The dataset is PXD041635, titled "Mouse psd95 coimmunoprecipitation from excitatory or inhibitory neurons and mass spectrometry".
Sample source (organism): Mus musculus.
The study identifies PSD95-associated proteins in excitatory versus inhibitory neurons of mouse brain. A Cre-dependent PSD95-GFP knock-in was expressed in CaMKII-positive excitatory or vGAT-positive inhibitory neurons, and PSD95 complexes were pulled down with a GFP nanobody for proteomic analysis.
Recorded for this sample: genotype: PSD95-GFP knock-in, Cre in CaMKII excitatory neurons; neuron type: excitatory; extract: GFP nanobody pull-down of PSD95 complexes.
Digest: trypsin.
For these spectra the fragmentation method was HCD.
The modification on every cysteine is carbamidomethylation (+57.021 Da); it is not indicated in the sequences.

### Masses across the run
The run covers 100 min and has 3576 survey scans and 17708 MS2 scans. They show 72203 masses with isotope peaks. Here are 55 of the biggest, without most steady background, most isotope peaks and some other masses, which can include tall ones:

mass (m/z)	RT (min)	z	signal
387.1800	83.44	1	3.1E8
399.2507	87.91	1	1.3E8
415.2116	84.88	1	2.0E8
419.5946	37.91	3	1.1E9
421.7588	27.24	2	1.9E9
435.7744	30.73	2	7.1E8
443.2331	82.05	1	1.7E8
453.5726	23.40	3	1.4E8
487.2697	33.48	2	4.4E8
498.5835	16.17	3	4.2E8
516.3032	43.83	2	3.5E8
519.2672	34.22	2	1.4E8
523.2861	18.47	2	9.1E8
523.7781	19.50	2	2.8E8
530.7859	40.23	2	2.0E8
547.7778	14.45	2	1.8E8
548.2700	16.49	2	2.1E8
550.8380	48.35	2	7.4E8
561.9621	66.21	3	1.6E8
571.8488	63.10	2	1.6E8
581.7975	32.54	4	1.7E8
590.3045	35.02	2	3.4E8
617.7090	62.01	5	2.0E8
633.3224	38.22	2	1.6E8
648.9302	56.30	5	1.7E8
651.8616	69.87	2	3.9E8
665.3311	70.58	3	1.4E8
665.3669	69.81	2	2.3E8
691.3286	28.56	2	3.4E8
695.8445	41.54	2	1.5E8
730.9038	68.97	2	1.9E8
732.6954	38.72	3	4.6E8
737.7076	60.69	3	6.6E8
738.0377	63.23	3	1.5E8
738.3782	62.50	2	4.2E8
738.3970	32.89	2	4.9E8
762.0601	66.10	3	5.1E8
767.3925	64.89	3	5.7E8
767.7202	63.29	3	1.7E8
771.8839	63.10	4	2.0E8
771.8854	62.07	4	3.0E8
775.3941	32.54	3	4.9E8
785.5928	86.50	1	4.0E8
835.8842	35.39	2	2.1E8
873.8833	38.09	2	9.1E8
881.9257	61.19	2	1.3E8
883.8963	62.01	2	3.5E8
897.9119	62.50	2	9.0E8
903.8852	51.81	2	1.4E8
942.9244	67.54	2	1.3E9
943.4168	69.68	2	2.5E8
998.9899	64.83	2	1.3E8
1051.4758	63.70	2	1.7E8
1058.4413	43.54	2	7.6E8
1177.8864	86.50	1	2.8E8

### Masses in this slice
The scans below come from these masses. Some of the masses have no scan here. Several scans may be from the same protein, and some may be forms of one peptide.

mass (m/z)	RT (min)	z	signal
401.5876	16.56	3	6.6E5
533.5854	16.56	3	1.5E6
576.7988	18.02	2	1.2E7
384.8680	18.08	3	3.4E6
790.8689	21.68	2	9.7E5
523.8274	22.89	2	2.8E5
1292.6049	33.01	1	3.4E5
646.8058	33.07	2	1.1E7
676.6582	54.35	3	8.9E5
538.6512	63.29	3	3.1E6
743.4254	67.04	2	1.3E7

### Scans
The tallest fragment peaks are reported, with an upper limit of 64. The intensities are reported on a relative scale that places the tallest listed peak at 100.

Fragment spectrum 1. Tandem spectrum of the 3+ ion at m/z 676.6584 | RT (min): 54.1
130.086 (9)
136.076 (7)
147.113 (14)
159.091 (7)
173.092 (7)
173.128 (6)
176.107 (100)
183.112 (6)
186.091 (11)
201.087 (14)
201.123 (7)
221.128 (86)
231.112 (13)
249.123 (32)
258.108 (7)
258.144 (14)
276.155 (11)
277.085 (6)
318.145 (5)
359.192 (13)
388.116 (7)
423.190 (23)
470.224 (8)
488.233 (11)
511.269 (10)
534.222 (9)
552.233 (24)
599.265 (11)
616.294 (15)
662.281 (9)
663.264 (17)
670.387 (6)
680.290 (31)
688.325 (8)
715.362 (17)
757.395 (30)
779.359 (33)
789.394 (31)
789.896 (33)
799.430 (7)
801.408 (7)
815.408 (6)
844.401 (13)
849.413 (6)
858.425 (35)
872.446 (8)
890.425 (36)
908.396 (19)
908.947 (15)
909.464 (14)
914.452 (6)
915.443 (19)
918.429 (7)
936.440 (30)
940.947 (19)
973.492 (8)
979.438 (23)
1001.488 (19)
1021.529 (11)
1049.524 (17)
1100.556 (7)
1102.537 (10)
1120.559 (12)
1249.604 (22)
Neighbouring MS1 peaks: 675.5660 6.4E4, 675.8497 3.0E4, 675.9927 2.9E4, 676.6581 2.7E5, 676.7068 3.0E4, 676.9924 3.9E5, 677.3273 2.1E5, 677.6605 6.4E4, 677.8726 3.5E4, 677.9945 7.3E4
Fragment annotation: 147.113: y1 +K, 276.155: y2 +E, 423.190: y3 +M(ox), 552.233: y4 +E, 680.290: y5 +Q, 779.359: y6 +V, 908.396: y7 +E, 979.438: y8 +A, 789.394: y13(2+), 890.425: y15(2+) +SD, 940.947: y16(2+) +T, 249.123: b2 +FT, 849.413: b7, 936.440: b8 +S, 1049.524: b9 +I, 1120.559: b10 +A, 1249.604: b11 +E, 130.086: y1-NH3, 258.144: y2-H2O, 359.192: y3-CH4SO, 488.233: y4-CH4SO, 534.222: y4-H2O, 662.281: y5-H2O, 663.264: y5-NH3, 715.362: y6-CH4SO, 844.401: y7-CH4SO, 915.443: y8-CH4SO, 757.395: y13-CH4SO(2+), 858.425: y15-CH4SO(2+), 908.947: y16-CH4SO(2+), 231.112: b2-H2O, 318.145: b3-H2O, 918.429: b8-H2O, 616.294: b11-H2O(2+), 221.128: a2, 1021.529: a9, 173.092: AE-CO internal, 173.128: SI-CO internal, 183.112: SI-H2O internal, 201.087: AE internal, 201.123: SI internal, 258.108: QE internal, 277.085: EM(ox) internal, 789.896: y13(2+) iso1
Suggested sequence: FTSDLRESIAEVQEM(ox)EK
Assignment confidence: very high
Source protein: IQ motif and SEC7 domain-containing protein 2 (Iqsec2, Q5DU25)

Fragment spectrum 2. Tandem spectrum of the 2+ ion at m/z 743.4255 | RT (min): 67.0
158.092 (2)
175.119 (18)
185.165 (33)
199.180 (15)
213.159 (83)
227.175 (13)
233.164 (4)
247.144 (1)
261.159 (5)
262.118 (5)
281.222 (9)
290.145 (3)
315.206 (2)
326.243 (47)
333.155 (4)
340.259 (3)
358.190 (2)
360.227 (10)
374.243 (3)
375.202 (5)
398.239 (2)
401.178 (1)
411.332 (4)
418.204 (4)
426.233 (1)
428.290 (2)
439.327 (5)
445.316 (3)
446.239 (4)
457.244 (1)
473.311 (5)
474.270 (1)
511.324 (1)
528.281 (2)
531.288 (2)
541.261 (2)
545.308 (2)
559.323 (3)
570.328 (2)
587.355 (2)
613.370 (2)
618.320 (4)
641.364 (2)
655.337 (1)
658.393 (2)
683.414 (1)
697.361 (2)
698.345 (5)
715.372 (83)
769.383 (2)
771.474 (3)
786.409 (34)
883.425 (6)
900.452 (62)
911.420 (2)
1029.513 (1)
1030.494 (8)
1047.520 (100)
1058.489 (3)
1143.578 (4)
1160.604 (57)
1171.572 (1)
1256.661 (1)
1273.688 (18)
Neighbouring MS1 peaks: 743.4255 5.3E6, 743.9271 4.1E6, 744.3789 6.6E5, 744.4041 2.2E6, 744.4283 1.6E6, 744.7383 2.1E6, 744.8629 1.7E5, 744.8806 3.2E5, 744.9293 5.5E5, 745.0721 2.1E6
Fragment annotation: 175.119: y1 +R, 290.145: y2 +D, 418.204: y3 +Q, 531.288: y4 +L, 618.320: y5 +S, 715.372: y6 +P, 358.190: y6(2+), 786.409: y7 +A, 900.452: y8 +N, 1047.520: y9 +F, 1160.604: y10 +I, 1273.688: y11 +I, 213.159: b2 +VL, 326.243: b3 +I, 439.327: b4 +I, 771.474: b7 +FNA, 158.092: y1-NH3, 401.178: y3-NH3, 697.361: y6-H2O, 698.345: y6-NH3, 769.383: y7-NH3, 883.425: y8-NH3, 1029.513: y9-H2O, 1030.494: y9-NH3, 1143.578: y10-NH3, 1256.661: y11-NH3, 683.414: b6-NH3, 185.165: a2, 411.332: a4, 199.180: LI-CO internal, 227.175: LI internal, 233.164: IF-CO internal, 261.159: IF internal, 262.118: FN internal, 333.155: FNA internal, 340.259: LII internal, 374.243: IIF internal, 375.202: IFN internal, 426.233: PSLQ internal, 446.239: IFNA internal, 541.261: PSLQD internal
Suggested sequence: VLIIFNAPSLQDR
Assignment confidence: very high
Source protein: IQ motif and SEC7 domain-containing protein 2 (Iqsec2, Q5DU25)

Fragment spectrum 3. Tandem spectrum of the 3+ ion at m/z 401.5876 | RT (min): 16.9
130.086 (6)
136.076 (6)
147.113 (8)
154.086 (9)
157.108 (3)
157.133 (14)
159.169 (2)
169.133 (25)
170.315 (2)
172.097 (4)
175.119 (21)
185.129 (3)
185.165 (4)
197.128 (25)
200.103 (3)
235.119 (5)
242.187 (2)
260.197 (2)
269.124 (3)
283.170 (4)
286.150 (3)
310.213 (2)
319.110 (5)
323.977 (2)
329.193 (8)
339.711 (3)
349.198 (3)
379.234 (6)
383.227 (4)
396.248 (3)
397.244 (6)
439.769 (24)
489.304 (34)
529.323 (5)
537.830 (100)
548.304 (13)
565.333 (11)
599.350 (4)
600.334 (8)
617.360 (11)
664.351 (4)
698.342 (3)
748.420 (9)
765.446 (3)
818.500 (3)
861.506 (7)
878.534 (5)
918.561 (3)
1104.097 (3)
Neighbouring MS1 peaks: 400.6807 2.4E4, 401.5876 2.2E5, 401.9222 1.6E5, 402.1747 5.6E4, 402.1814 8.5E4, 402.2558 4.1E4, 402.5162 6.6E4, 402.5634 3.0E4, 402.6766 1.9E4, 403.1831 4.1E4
Fragment annotation: 175.119: y1 +R, 565.333: y4 +PHR, 283.170: y4(2+), 339.711: y5(2+) +L, 765.446: y6 +S, 383.227: y6(2+), 878.534: y7 +L, 439.769: y7(2+), 489.304: y8(2+) +V, 537.830: y9(2+) +P, 157.108: y1-H2O, 548.304: y4-NH3, 748.420: y6-NH3, 861.506: y7-NH3, 169.133: PV-CO internal, 197.128: PV internal, 235.119: PH internal, 310.213: PVL internal, 397.244: PVLS internal
Suggested sequence: KPVLSLPHRR
Assignment confidence: very high
Source protein: IQ motif and SEC7 domain-containing protein 2 (Iqsec2, Q5DU25)

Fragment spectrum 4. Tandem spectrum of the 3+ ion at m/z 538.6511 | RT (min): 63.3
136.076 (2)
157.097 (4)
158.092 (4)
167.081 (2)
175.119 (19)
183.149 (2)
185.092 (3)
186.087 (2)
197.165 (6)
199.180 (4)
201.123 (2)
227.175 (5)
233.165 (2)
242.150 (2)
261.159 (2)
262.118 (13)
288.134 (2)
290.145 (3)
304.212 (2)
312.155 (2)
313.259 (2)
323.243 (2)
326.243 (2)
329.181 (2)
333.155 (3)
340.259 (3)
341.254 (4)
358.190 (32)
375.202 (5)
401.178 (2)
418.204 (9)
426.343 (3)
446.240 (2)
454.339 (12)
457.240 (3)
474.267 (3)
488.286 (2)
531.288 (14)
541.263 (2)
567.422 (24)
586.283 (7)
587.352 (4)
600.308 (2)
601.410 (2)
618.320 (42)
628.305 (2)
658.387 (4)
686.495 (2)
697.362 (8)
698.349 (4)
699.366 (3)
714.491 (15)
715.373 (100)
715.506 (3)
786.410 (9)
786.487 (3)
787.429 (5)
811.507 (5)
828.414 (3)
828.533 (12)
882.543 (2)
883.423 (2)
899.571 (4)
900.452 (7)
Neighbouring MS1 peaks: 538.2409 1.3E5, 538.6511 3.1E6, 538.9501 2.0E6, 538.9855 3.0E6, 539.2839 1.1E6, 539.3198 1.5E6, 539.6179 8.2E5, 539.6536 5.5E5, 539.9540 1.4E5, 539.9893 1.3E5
Against scan 2, this peptide measures about 128.10 Da heavier. Shared peaks include scan 2's y2, y3, y4, y5, y6, y6(2+), y7 and y8. Moved by the same mass: scan 2's b2 to 341.254 (b3 here), b3 to 454.339 (b4 here), b4 to 567.422 (b5 here), b7 to 899.571 (b8 here).
Fragment annotation: 175.119: y1 +R, 290.145: y2 +D, 418.204: y3 +Q, 531.288: y4 +L, 618.320: y5 +S, 715.373: y6 +P, 358.190: y6(2+), 786.410: y7 +A, 900.452: y8 +N, 341.254: b3 +KVL, 454.339: b4 +I, 567.422: b5 +I, 714.491: b6 +F, 828.533: b7 +N, 899.571: b8 +A, 158.092: y1-NH3, 401.178: y3-NH3, 600.308: y5-H2O, 697.362: y6-H2O, 698.349: y6-NH3, 883.423: y8-NH3, 323.243: b3-H2O, 811.507: b7-NH3, 882.543: b8-NH3, 313.259: a3, 426.343: a4, 686.495: a6, 157.097: PS-CO internal, 167.081: PS-H2O internal, 185.092: PS internal, 186.087: NA internal, 199.180: LI-CO internal, 201.123: SL internal, 227.175: LI internal, 233.165: IF-CO internal, 242.150: LQ internal, 261.159: IF internal, 262.118: FN internal, 326.243: VLI internal, 329.181: SLQ internal, 333.155: FNA internal, 340.259: LII internal, 375.202: IFN internal, 446.240: IFNA internal, 488.286: IIFN internal, 541.263: PSLQD internal
Suggested sequence: KVLIIFNAPSLQDR
Assignment confidence: very high
Source protein: IQ motif and SEC7 domain-containing protein 2 (Iqsec2, Q5DU25)

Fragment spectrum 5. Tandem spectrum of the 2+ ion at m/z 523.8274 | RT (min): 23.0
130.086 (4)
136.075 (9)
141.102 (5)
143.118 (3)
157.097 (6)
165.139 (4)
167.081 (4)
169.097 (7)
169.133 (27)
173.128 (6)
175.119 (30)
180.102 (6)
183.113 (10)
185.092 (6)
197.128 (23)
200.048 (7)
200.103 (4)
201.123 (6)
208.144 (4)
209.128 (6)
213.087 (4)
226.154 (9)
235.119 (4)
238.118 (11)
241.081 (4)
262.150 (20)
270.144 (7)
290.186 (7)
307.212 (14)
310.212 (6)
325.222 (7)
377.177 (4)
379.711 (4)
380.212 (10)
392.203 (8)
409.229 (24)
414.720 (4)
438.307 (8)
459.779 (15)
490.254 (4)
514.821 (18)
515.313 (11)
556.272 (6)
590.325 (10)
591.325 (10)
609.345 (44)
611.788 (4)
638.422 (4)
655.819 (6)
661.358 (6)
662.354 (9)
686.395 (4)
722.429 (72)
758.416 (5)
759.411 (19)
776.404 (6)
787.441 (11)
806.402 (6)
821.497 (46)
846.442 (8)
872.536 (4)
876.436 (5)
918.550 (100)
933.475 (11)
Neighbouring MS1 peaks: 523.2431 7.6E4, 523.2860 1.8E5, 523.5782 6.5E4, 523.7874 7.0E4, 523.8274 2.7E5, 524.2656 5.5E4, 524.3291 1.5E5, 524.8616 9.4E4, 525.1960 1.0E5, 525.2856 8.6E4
Against scan 3, this peptide measures about 156.10 Da lighter. Shared peaks include scan 3's y1. Moved by the same mass, divided by the ion's charge: scan 3's y4 to 409.229 (y3 here), y6 to 609.345 (y5 here), y7 to 722.429 (y6 here), y9(2+) to 459.779 (y8(2+) here).
Fragment annotation: 175.119: y1 +R, 409.229: y3 +PH, 609.345: y5 +SL, 722.429: y6 +L, 821.497: y7 +V, 918.550: y8 +P, 459.779: y8(2+), 226.154: b2 +KP, 325.222: b3 +V, 438.307: b4 +L, 638.422: b6 +SL, 872.536: b8 +PH, 392.203: y3-NH3, 208.144: b2-H2O, 209.128: b2-NH3, 307.212: b3-H2O, 514.821: prec-H2O(2+), 515.313: prec-NH3(2+), 169.133: PV-CO internal, 173.128: LS-CO internal, 183.113: LS-H2O internal, 197.128: PV internal, 201.123: LS internal, 235.119: PH internal, 310.212: PVL internal
Suggested sequence: KPVLSLPHR
Assignment confidence: very high
Source protein: IQ motif and SEC7 domain-containing protein 2 (Iqsec2, Q5DU25)

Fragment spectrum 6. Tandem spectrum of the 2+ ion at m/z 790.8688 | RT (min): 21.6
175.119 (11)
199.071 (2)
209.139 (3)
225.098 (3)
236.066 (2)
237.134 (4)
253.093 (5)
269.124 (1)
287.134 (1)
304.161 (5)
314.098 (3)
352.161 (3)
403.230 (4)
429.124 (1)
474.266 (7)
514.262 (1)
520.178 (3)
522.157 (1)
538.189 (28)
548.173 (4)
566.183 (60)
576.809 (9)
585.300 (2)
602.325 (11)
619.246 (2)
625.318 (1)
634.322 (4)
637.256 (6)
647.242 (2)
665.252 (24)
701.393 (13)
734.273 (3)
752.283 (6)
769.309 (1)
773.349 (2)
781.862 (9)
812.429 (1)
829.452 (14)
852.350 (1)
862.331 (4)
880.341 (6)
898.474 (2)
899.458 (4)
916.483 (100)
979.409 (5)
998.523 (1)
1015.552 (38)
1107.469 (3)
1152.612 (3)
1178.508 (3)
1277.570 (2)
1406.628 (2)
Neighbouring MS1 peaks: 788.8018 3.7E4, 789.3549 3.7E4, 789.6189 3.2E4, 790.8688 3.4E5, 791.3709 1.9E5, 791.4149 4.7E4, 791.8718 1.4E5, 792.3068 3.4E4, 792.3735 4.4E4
Fragment annotation: 175.119: y1 +R, 304.161: y2 +E, 403.230: y3 +V, 474.266: y4 +A, 602.325: y5 +Q, 701.393: y6 +V, 829.452: y7 +Q, 916.483: y8 +S, 1015.552: y9 +V, 1152.612: y10 +H, 576.809: y10(2+), 634.322: y11(2+) +D, 199.071: b2 +TN(-nh3), 314.098: b3 +D, 429.124: b4 +D, 566.183: b5 +H, 665.252: b6 +V, 752.283: b7 +S, 880.341: b8 +Q, 979.409: b9 +V, 1107.469: b10 +Q, 1178.508: b11 +A, 1277.570: b12 +V, 1406.628: b13 +E, 287.134: y2-NH3, 585.300: y5-NH3, 812.429: y7-NH3, 898.474: y8-H2O, 899.458: y8-NH3, 998.523: y9-NH3, 625.318: y11-H2O(2+), 548.173: b5-H2O, 647.242: b6-H2O, 734.273: b7-H2O, 862.331: b8-H2O, 538.189: a5, 637.256: a6, 852.350: a8, 781.862: prec-H2O(2+), 209.139: HV-CO internal, 225.098: DH-CO internal, 237.134: HV internal, 253.093: DH internal, 352.161: DHV internal
Suggested sequence: TN(-nh3)DDHVSQVQAVER
Assignment confidence: moderate
Source protein: IQ motif and SEC7 domain-containing protein 2 (Iqsec2, Q5DU25), if the peptide is right

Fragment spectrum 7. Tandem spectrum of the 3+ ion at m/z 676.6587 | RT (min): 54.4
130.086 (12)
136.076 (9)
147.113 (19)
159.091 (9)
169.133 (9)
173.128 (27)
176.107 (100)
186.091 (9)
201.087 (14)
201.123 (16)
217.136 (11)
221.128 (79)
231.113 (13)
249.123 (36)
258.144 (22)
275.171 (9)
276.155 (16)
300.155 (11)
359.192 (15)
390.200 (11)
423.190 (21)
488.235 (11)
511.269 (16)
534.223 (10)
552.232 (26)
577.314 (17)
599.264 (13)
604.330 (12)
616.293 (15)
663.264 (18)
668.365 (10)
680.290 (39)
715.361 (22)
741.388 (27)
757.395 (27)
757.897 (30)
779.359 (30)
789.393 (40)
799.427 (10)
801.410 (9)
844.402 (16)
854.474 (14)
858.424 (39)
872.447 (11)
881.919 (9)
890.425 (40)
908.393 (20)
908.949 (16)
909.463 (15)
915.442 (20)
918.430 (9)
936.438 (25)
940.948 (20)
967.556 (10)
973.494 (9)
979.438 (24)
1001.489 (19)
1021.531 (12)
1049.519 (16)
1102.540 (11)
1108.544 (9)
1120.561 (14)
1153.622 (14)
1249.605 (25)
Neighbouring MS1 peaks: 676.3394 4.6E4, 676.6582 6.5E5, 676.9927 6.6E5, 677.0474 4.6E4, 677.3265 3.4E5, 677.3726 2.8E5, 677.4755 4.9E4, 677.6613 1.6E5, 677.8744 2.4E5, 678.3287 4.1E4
Same precursor as scan 1 and at about the same time. The peaks in common include that scan's y4, y5, y6, y7, y8, y13(2+), y15(2+) and y16(2+).
Fragment annotation: 147.113: y1 +K, 276.155: y2 +E, 423.190: y3 +M(ox), 552.232: y4 +E, 680.290: y5 +Q, 779.359: y6 +V, 908.393: y7 +E, 979.438: y8 +A, 789.393: y13(2+), 890.425: y15(2+) +SD, 940.948: y16(2+) +T, 249.123: b2 +FT, 936.438: b8, 1049.519: b9 +I, 1120.561: b10 +A, 1249.605: b11 +E, 130.086: y1-NH3, 258.144: y2-H2O, 359.192: y3-CH4SO, 488.235: y4-CH4SO, 534.223: y4-H2O, 616.293: y5-CH4SO, 663.264: y5-NH3, 715.361: y6-CH4SO, 844.402: y7-CH4SO, 915.442: y8-CH4SO, 757.395: y13-CH4SO(2+), 858.424: y15-CH4SO(2+), 908.949: y16-CH4SO(2+), 231.113: b2-H2O, 918.430: b8-H2O, 221.128: a2, 1021.531: a9, 173.128: SI-CO internal, 201.087: AE internal, 201.123: SI internal, 300.155: AEV internal, 757.897: y13-CH4SO(2+) iso1
Suggested sequence: FTSDLRESIAEVQEM(ox)EK
Assignment confidence: very high
Source protein: IQ motif and SEC7 domain-containing protein 2 (Iqsec2, Q5DU25)

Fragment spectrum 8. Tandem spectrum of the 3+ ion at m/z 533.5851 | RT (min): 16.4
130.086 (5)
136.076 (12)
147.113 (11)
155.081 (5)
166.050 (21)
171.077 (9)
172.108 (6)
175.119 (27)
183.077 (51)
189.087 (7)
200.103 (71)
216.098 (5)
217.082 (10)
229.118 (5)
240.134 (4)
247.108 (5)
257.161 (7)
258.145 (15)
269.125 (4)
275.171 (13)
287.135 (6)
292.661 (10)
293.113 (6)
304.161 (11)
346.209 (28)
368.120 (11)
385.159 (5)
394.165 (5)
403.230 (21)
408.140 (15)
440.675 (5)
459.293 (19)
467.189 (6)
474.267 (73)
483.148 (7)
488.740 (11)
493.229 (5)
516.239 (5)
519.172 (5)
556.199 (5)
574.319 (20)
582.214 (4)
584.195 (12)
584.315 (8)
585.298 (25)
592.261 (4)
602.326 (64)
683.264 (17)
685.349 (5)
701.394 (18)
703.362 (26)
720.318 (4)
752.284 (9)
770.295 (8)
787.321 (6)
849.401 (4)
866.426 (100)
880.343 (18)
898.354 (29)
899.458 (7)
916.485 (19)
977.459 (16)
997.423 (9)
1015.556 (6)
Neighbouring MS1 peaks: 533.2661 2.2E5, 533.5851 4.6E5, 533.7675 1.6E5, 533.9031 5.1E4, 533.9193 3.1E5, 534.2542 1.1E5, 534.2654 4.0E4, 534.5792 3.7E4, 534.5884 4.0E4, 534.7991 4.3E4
Fragment annotation: 175.119: y1 +R, 304.161: y2 +E, 403.230: y3 +V, 474.267: y4 +A, 602.326: y5 +Q, 701.394: y6 +V, 916.485: y8 +SQ, 1015.556: y9 +V, 217.082: b2 +TN(deam), 584.195: b5 +DDH, 683.264: b6 +V, 770.295: b7 +S, 898.354: b8 +Q, 997.423: b9 +V, 287.135: y2-NH3, 584.315: y5-H2O, 585.298: y5-NH3, 292.661: y5-H2O(2+), 899.458: y8-NH3, 752.284: b7-H2O, 880.343: b8-H2O, 440.675: b8-H2O(2+), 189.087: a2, 556.199: a5, 172.108: QA-CO internal, 200.103: QA internal, 216.098: SQ internal, 229.118: VE internal, 368.120: DDH internal, 467.189: DDHV internal, 483.148: N(deam)DDH internal
Suggested sequence: TN(deam)DDHVSQVQAVER
Assignment confidence: high
Source protein: IQ motif and SEC7 domain-containing protein 2 (Iqsec2, Q5DU25)

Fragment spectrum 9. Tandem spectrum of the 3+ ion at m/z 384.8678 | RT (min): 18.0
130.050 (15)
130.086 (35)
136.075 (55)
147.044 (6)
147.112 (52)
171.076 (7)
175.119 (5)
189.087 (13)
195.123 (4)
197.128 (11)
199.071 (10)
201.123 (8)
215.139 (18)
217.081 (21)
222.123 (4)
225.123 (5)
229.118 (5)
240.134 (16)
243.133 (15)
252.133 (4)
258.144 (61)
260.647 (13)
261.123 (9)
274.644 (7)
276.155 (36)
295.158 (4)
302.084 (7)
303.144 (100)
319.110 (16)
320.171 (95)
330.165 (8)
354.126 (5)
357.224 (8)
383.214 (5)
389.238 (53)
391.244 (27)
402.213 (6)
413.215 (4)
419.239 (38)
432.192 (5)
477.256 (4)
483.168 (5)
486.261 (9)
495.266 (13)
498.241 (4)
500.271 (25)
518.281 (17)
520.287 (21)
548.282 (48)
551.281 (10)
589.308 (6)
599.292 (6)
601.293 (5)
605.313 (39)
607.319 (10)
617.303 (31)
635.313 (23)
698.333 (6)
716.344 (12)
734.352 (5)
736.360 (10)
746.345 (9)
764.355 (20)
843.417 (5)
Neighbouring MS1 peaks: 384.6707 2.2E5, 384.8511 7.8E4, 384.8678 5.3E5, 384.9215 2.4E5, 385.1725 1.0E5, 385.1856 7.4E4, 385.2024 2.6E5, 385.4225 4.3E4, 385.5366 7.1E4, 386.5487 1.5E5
Fragment annotation: 147.112: y1 +K, 276.155: y2 +E, 389.238: y3 +L, 195.123: y3(2+), 518.281: y4 +E, 605.313: y5 +S, 734.352: y6 +E, 495.266: y8(2+) +RV, 320.171: b2 +YR, 419.239: b3 +V, 548.282: b4 +E, 274.644: b4(2+), 635.313: b5 +S, 764.355: b6 +E, 130.086: y1-NH3, 258.144: y2-H2O, 500.271: y4-H2O, 716.344: y6-H2O, 486.261: y8-H2O(2+), 303.144: b2-NH3, 402.213: b3-NH3, 617.303: b5-H2O, 746.345: b6-H2O, 391.244: a3, 520.287: a4, 607.319: a5, 736.360: a6, 189.087: ES-CO internal, 199.071: ES-H2O internal, 201.123: VE-CO internal, 215.139: EL-CO internal, 217.081: ES internal, 225.123: EL-H2O internal, 229.118: VE internal, 243.133: EL internal, 330.165: SEL internal, 136.075: immonium Y
Suggested sequence: YRVESELEK
Assignment confidence: very high
Source protein: IQ motif and SEC7 domain-containing protein 2 (Iqsec2, Q5DU25)

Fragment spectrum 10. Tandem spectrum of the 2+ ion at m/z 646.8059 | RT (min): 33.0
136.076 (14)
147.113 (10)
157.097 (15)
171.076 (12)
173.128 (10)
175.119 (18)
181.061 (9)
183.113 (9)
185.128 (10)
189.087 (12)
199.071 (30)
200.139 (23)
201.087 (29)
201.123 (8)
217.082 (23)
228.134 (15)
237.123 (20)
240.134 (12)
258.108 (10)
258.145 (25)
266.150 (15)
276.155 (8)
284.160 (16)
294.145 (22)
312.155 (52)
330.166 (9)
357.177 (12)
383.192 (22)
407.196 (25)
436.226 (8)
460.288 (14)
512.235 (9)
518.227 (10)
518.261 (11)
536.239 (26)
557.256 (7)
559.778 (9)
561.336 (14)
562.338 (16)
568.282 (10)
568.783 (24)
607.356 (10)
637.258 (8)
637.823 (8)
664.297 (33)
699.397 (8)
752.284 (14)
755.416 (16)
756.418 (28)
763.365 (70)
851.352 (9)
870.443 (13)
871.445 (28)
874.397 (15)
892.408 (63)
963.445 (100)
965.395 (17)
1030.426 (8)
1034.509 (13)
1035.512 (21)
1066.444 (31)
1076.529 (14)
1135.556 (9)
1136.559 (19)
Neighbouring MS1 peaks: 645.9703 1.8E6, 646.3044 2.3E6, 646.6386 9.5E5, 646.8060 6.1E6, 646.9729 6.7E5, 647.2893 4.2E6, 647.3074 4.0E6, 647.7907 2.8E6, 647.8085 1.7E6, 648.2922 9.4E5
Fragment annotation: 147.113: y1 +K, 276.155: y2 +E, 407.196: y3 +M, 536.239: y4 +E, 664.297: y5 +Q, 763.365: y6 +V, 892.408: y7 +E, 963.445: y8 +A, 1076.529: y9 +I, 217.082: b2 +ES, 330.166: b3 +I, 258.145: y2-H2O, 518.227: y4-H2O, 874.397: y7-H2O, 199.071: b2-H2O, 312.155: b3-H2O, 383.192: b4-H2O, 512.235: b5-H2O, 189.087: a2, 173.128: SI-CO internal, 183.113: SI-H2O internal, 185.128: IA internal, 200.139: VQ-CO internal, 201.087: AE internal, 201.123: SI internal, 228.134: VQ internal, 258.108: QE internal, 357.177: EVQ internal
Suggested sequence: ESIAEVQEMEK
Assignment confidence: very high
Source protein: IQ motif and SEC7 domain-containing protein 2 (Iqsec2, Q5DU25)

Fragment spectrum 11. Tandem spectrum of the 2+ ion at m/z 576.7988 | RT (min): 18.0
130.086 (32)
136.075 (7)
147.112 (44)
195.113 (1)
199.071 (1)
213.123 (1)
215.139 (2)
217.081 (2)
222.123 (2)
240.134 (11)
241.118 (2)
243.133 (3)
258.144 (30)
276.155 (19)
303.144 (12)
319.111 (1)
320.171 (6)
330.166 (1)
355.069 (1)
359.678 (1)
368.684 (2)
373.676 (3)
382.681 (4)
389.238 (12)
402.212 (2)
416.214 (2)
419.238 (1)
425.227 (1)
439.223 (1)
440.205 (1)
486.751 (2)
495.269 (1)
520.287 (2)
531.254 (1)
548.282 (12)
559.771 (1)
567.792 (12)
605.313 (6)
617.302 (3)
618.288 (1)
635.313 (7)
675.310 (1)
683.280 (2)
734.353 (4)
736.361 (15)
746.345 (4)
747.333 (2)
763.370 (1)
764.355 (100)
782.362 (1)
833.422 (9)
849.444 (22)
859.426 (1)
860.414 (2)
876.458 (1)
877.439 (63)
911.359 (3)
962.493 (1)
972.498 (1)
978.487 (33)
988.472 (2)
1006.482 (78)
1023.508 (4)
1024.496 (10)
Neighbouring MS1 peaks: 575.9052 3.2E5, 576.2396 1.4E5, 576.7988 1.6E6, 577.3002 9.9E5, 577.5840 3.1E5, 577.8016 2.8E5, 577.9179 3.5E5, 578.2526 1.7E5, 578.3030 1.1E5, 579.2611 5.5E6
Same neutral mass as scan 9, in a different charge state and at about the same time. The peaks in common include that scan's b5, b6, y1, y2, y3, y5, y6 and y8(2+).
Fragment annotation: 147.112: y1 +K, 276.155: y2 +E, 389.238: y3 +L, 605.313: y5 +SE, 734.353: y6 +E, 833.422: y7 +V, 495.269: y8(2+) +R, 320.171: b2 +YR, 419.238: b3 +V, 548.282: b4 +E, 635.313: b5 +S, 764.355: b6 +E, 382.681: b6(2+), 877.439: b7 +L, 439.223: b7(2+), 1006.482: b8 +E, 130.086: y1-NH3, 258.144: y2-H2O, 972.498: y8-NH3, 486.751: y8-NH3(2+), 303.144: b2-NH3, 402.212: b3-NH3, 531.254: b4-NH3, 617.302: b5-H2O, 618.288: b5-NH3, 746.345: b6-H2O, 747.333: b6-NH3, 373.676: b6-H2O(2+), 859.426: b7-H2O, 860.414: b7-NH3, 988.472: b8-H2O, 520.287: a4, 736.361: a6, 849.444: a7, 978.487: a8, 567.792: prec-H2O(2+), 199.071: ES-H2O internal, 215.139: EL-CO internal, 217.081: ES internal, 243.133: EL internal, 330.166: SEL internal, 136.075: immonium Y
Suggested sequence: YRVESELEK
Assignment confidence: very high
Source protein: IQ motif and SEC7 domain-containing protein 2 (Iqsec2, Q5DU25)

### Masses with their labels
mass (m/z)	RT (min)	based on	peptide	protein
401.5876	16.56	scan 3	KPVLSLPHRR	Iqsec2
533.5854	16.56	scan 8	TN(deam)DDHVSQVQAVER	Iqsec2
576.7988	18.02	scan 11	YRVESELEK	Iqsec2
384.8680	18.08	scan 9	YRVESELEK	Iqsec2
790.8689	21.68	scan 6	TN(-nh3)DDHVSQVQAVER (uncertain)	Iqsec2, if the peptide is right
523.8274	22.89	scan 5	KPVLSLPHR	Iqsec2
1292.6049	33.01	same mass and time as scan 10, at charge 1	ESIAEVQEMEK	Iqsec2
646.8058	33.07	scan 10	ESIAEVQEMEK	Iqsec2
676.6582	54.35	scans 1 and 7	FTSDLRESIAEVQEM(ox)EK	Iqsec2
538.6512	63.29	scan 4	KVLIIFNAPSLQDR	Iqsec2
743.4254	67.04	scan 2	VLIIFNAPSLQDR	Iqsec2

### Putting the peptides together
- Scans 1, 2, 3, 4, 5, 7, 8, 9, 10 and 11: 8 peptides of IQ motif and SEC7 domain-containing protein 2 (Iqsec2, Q5DU25). These scans cover residues 933-946, 952-961, 1046-1059 and 1062-1087 of its 1478 residues. Scan 6 may belong here too.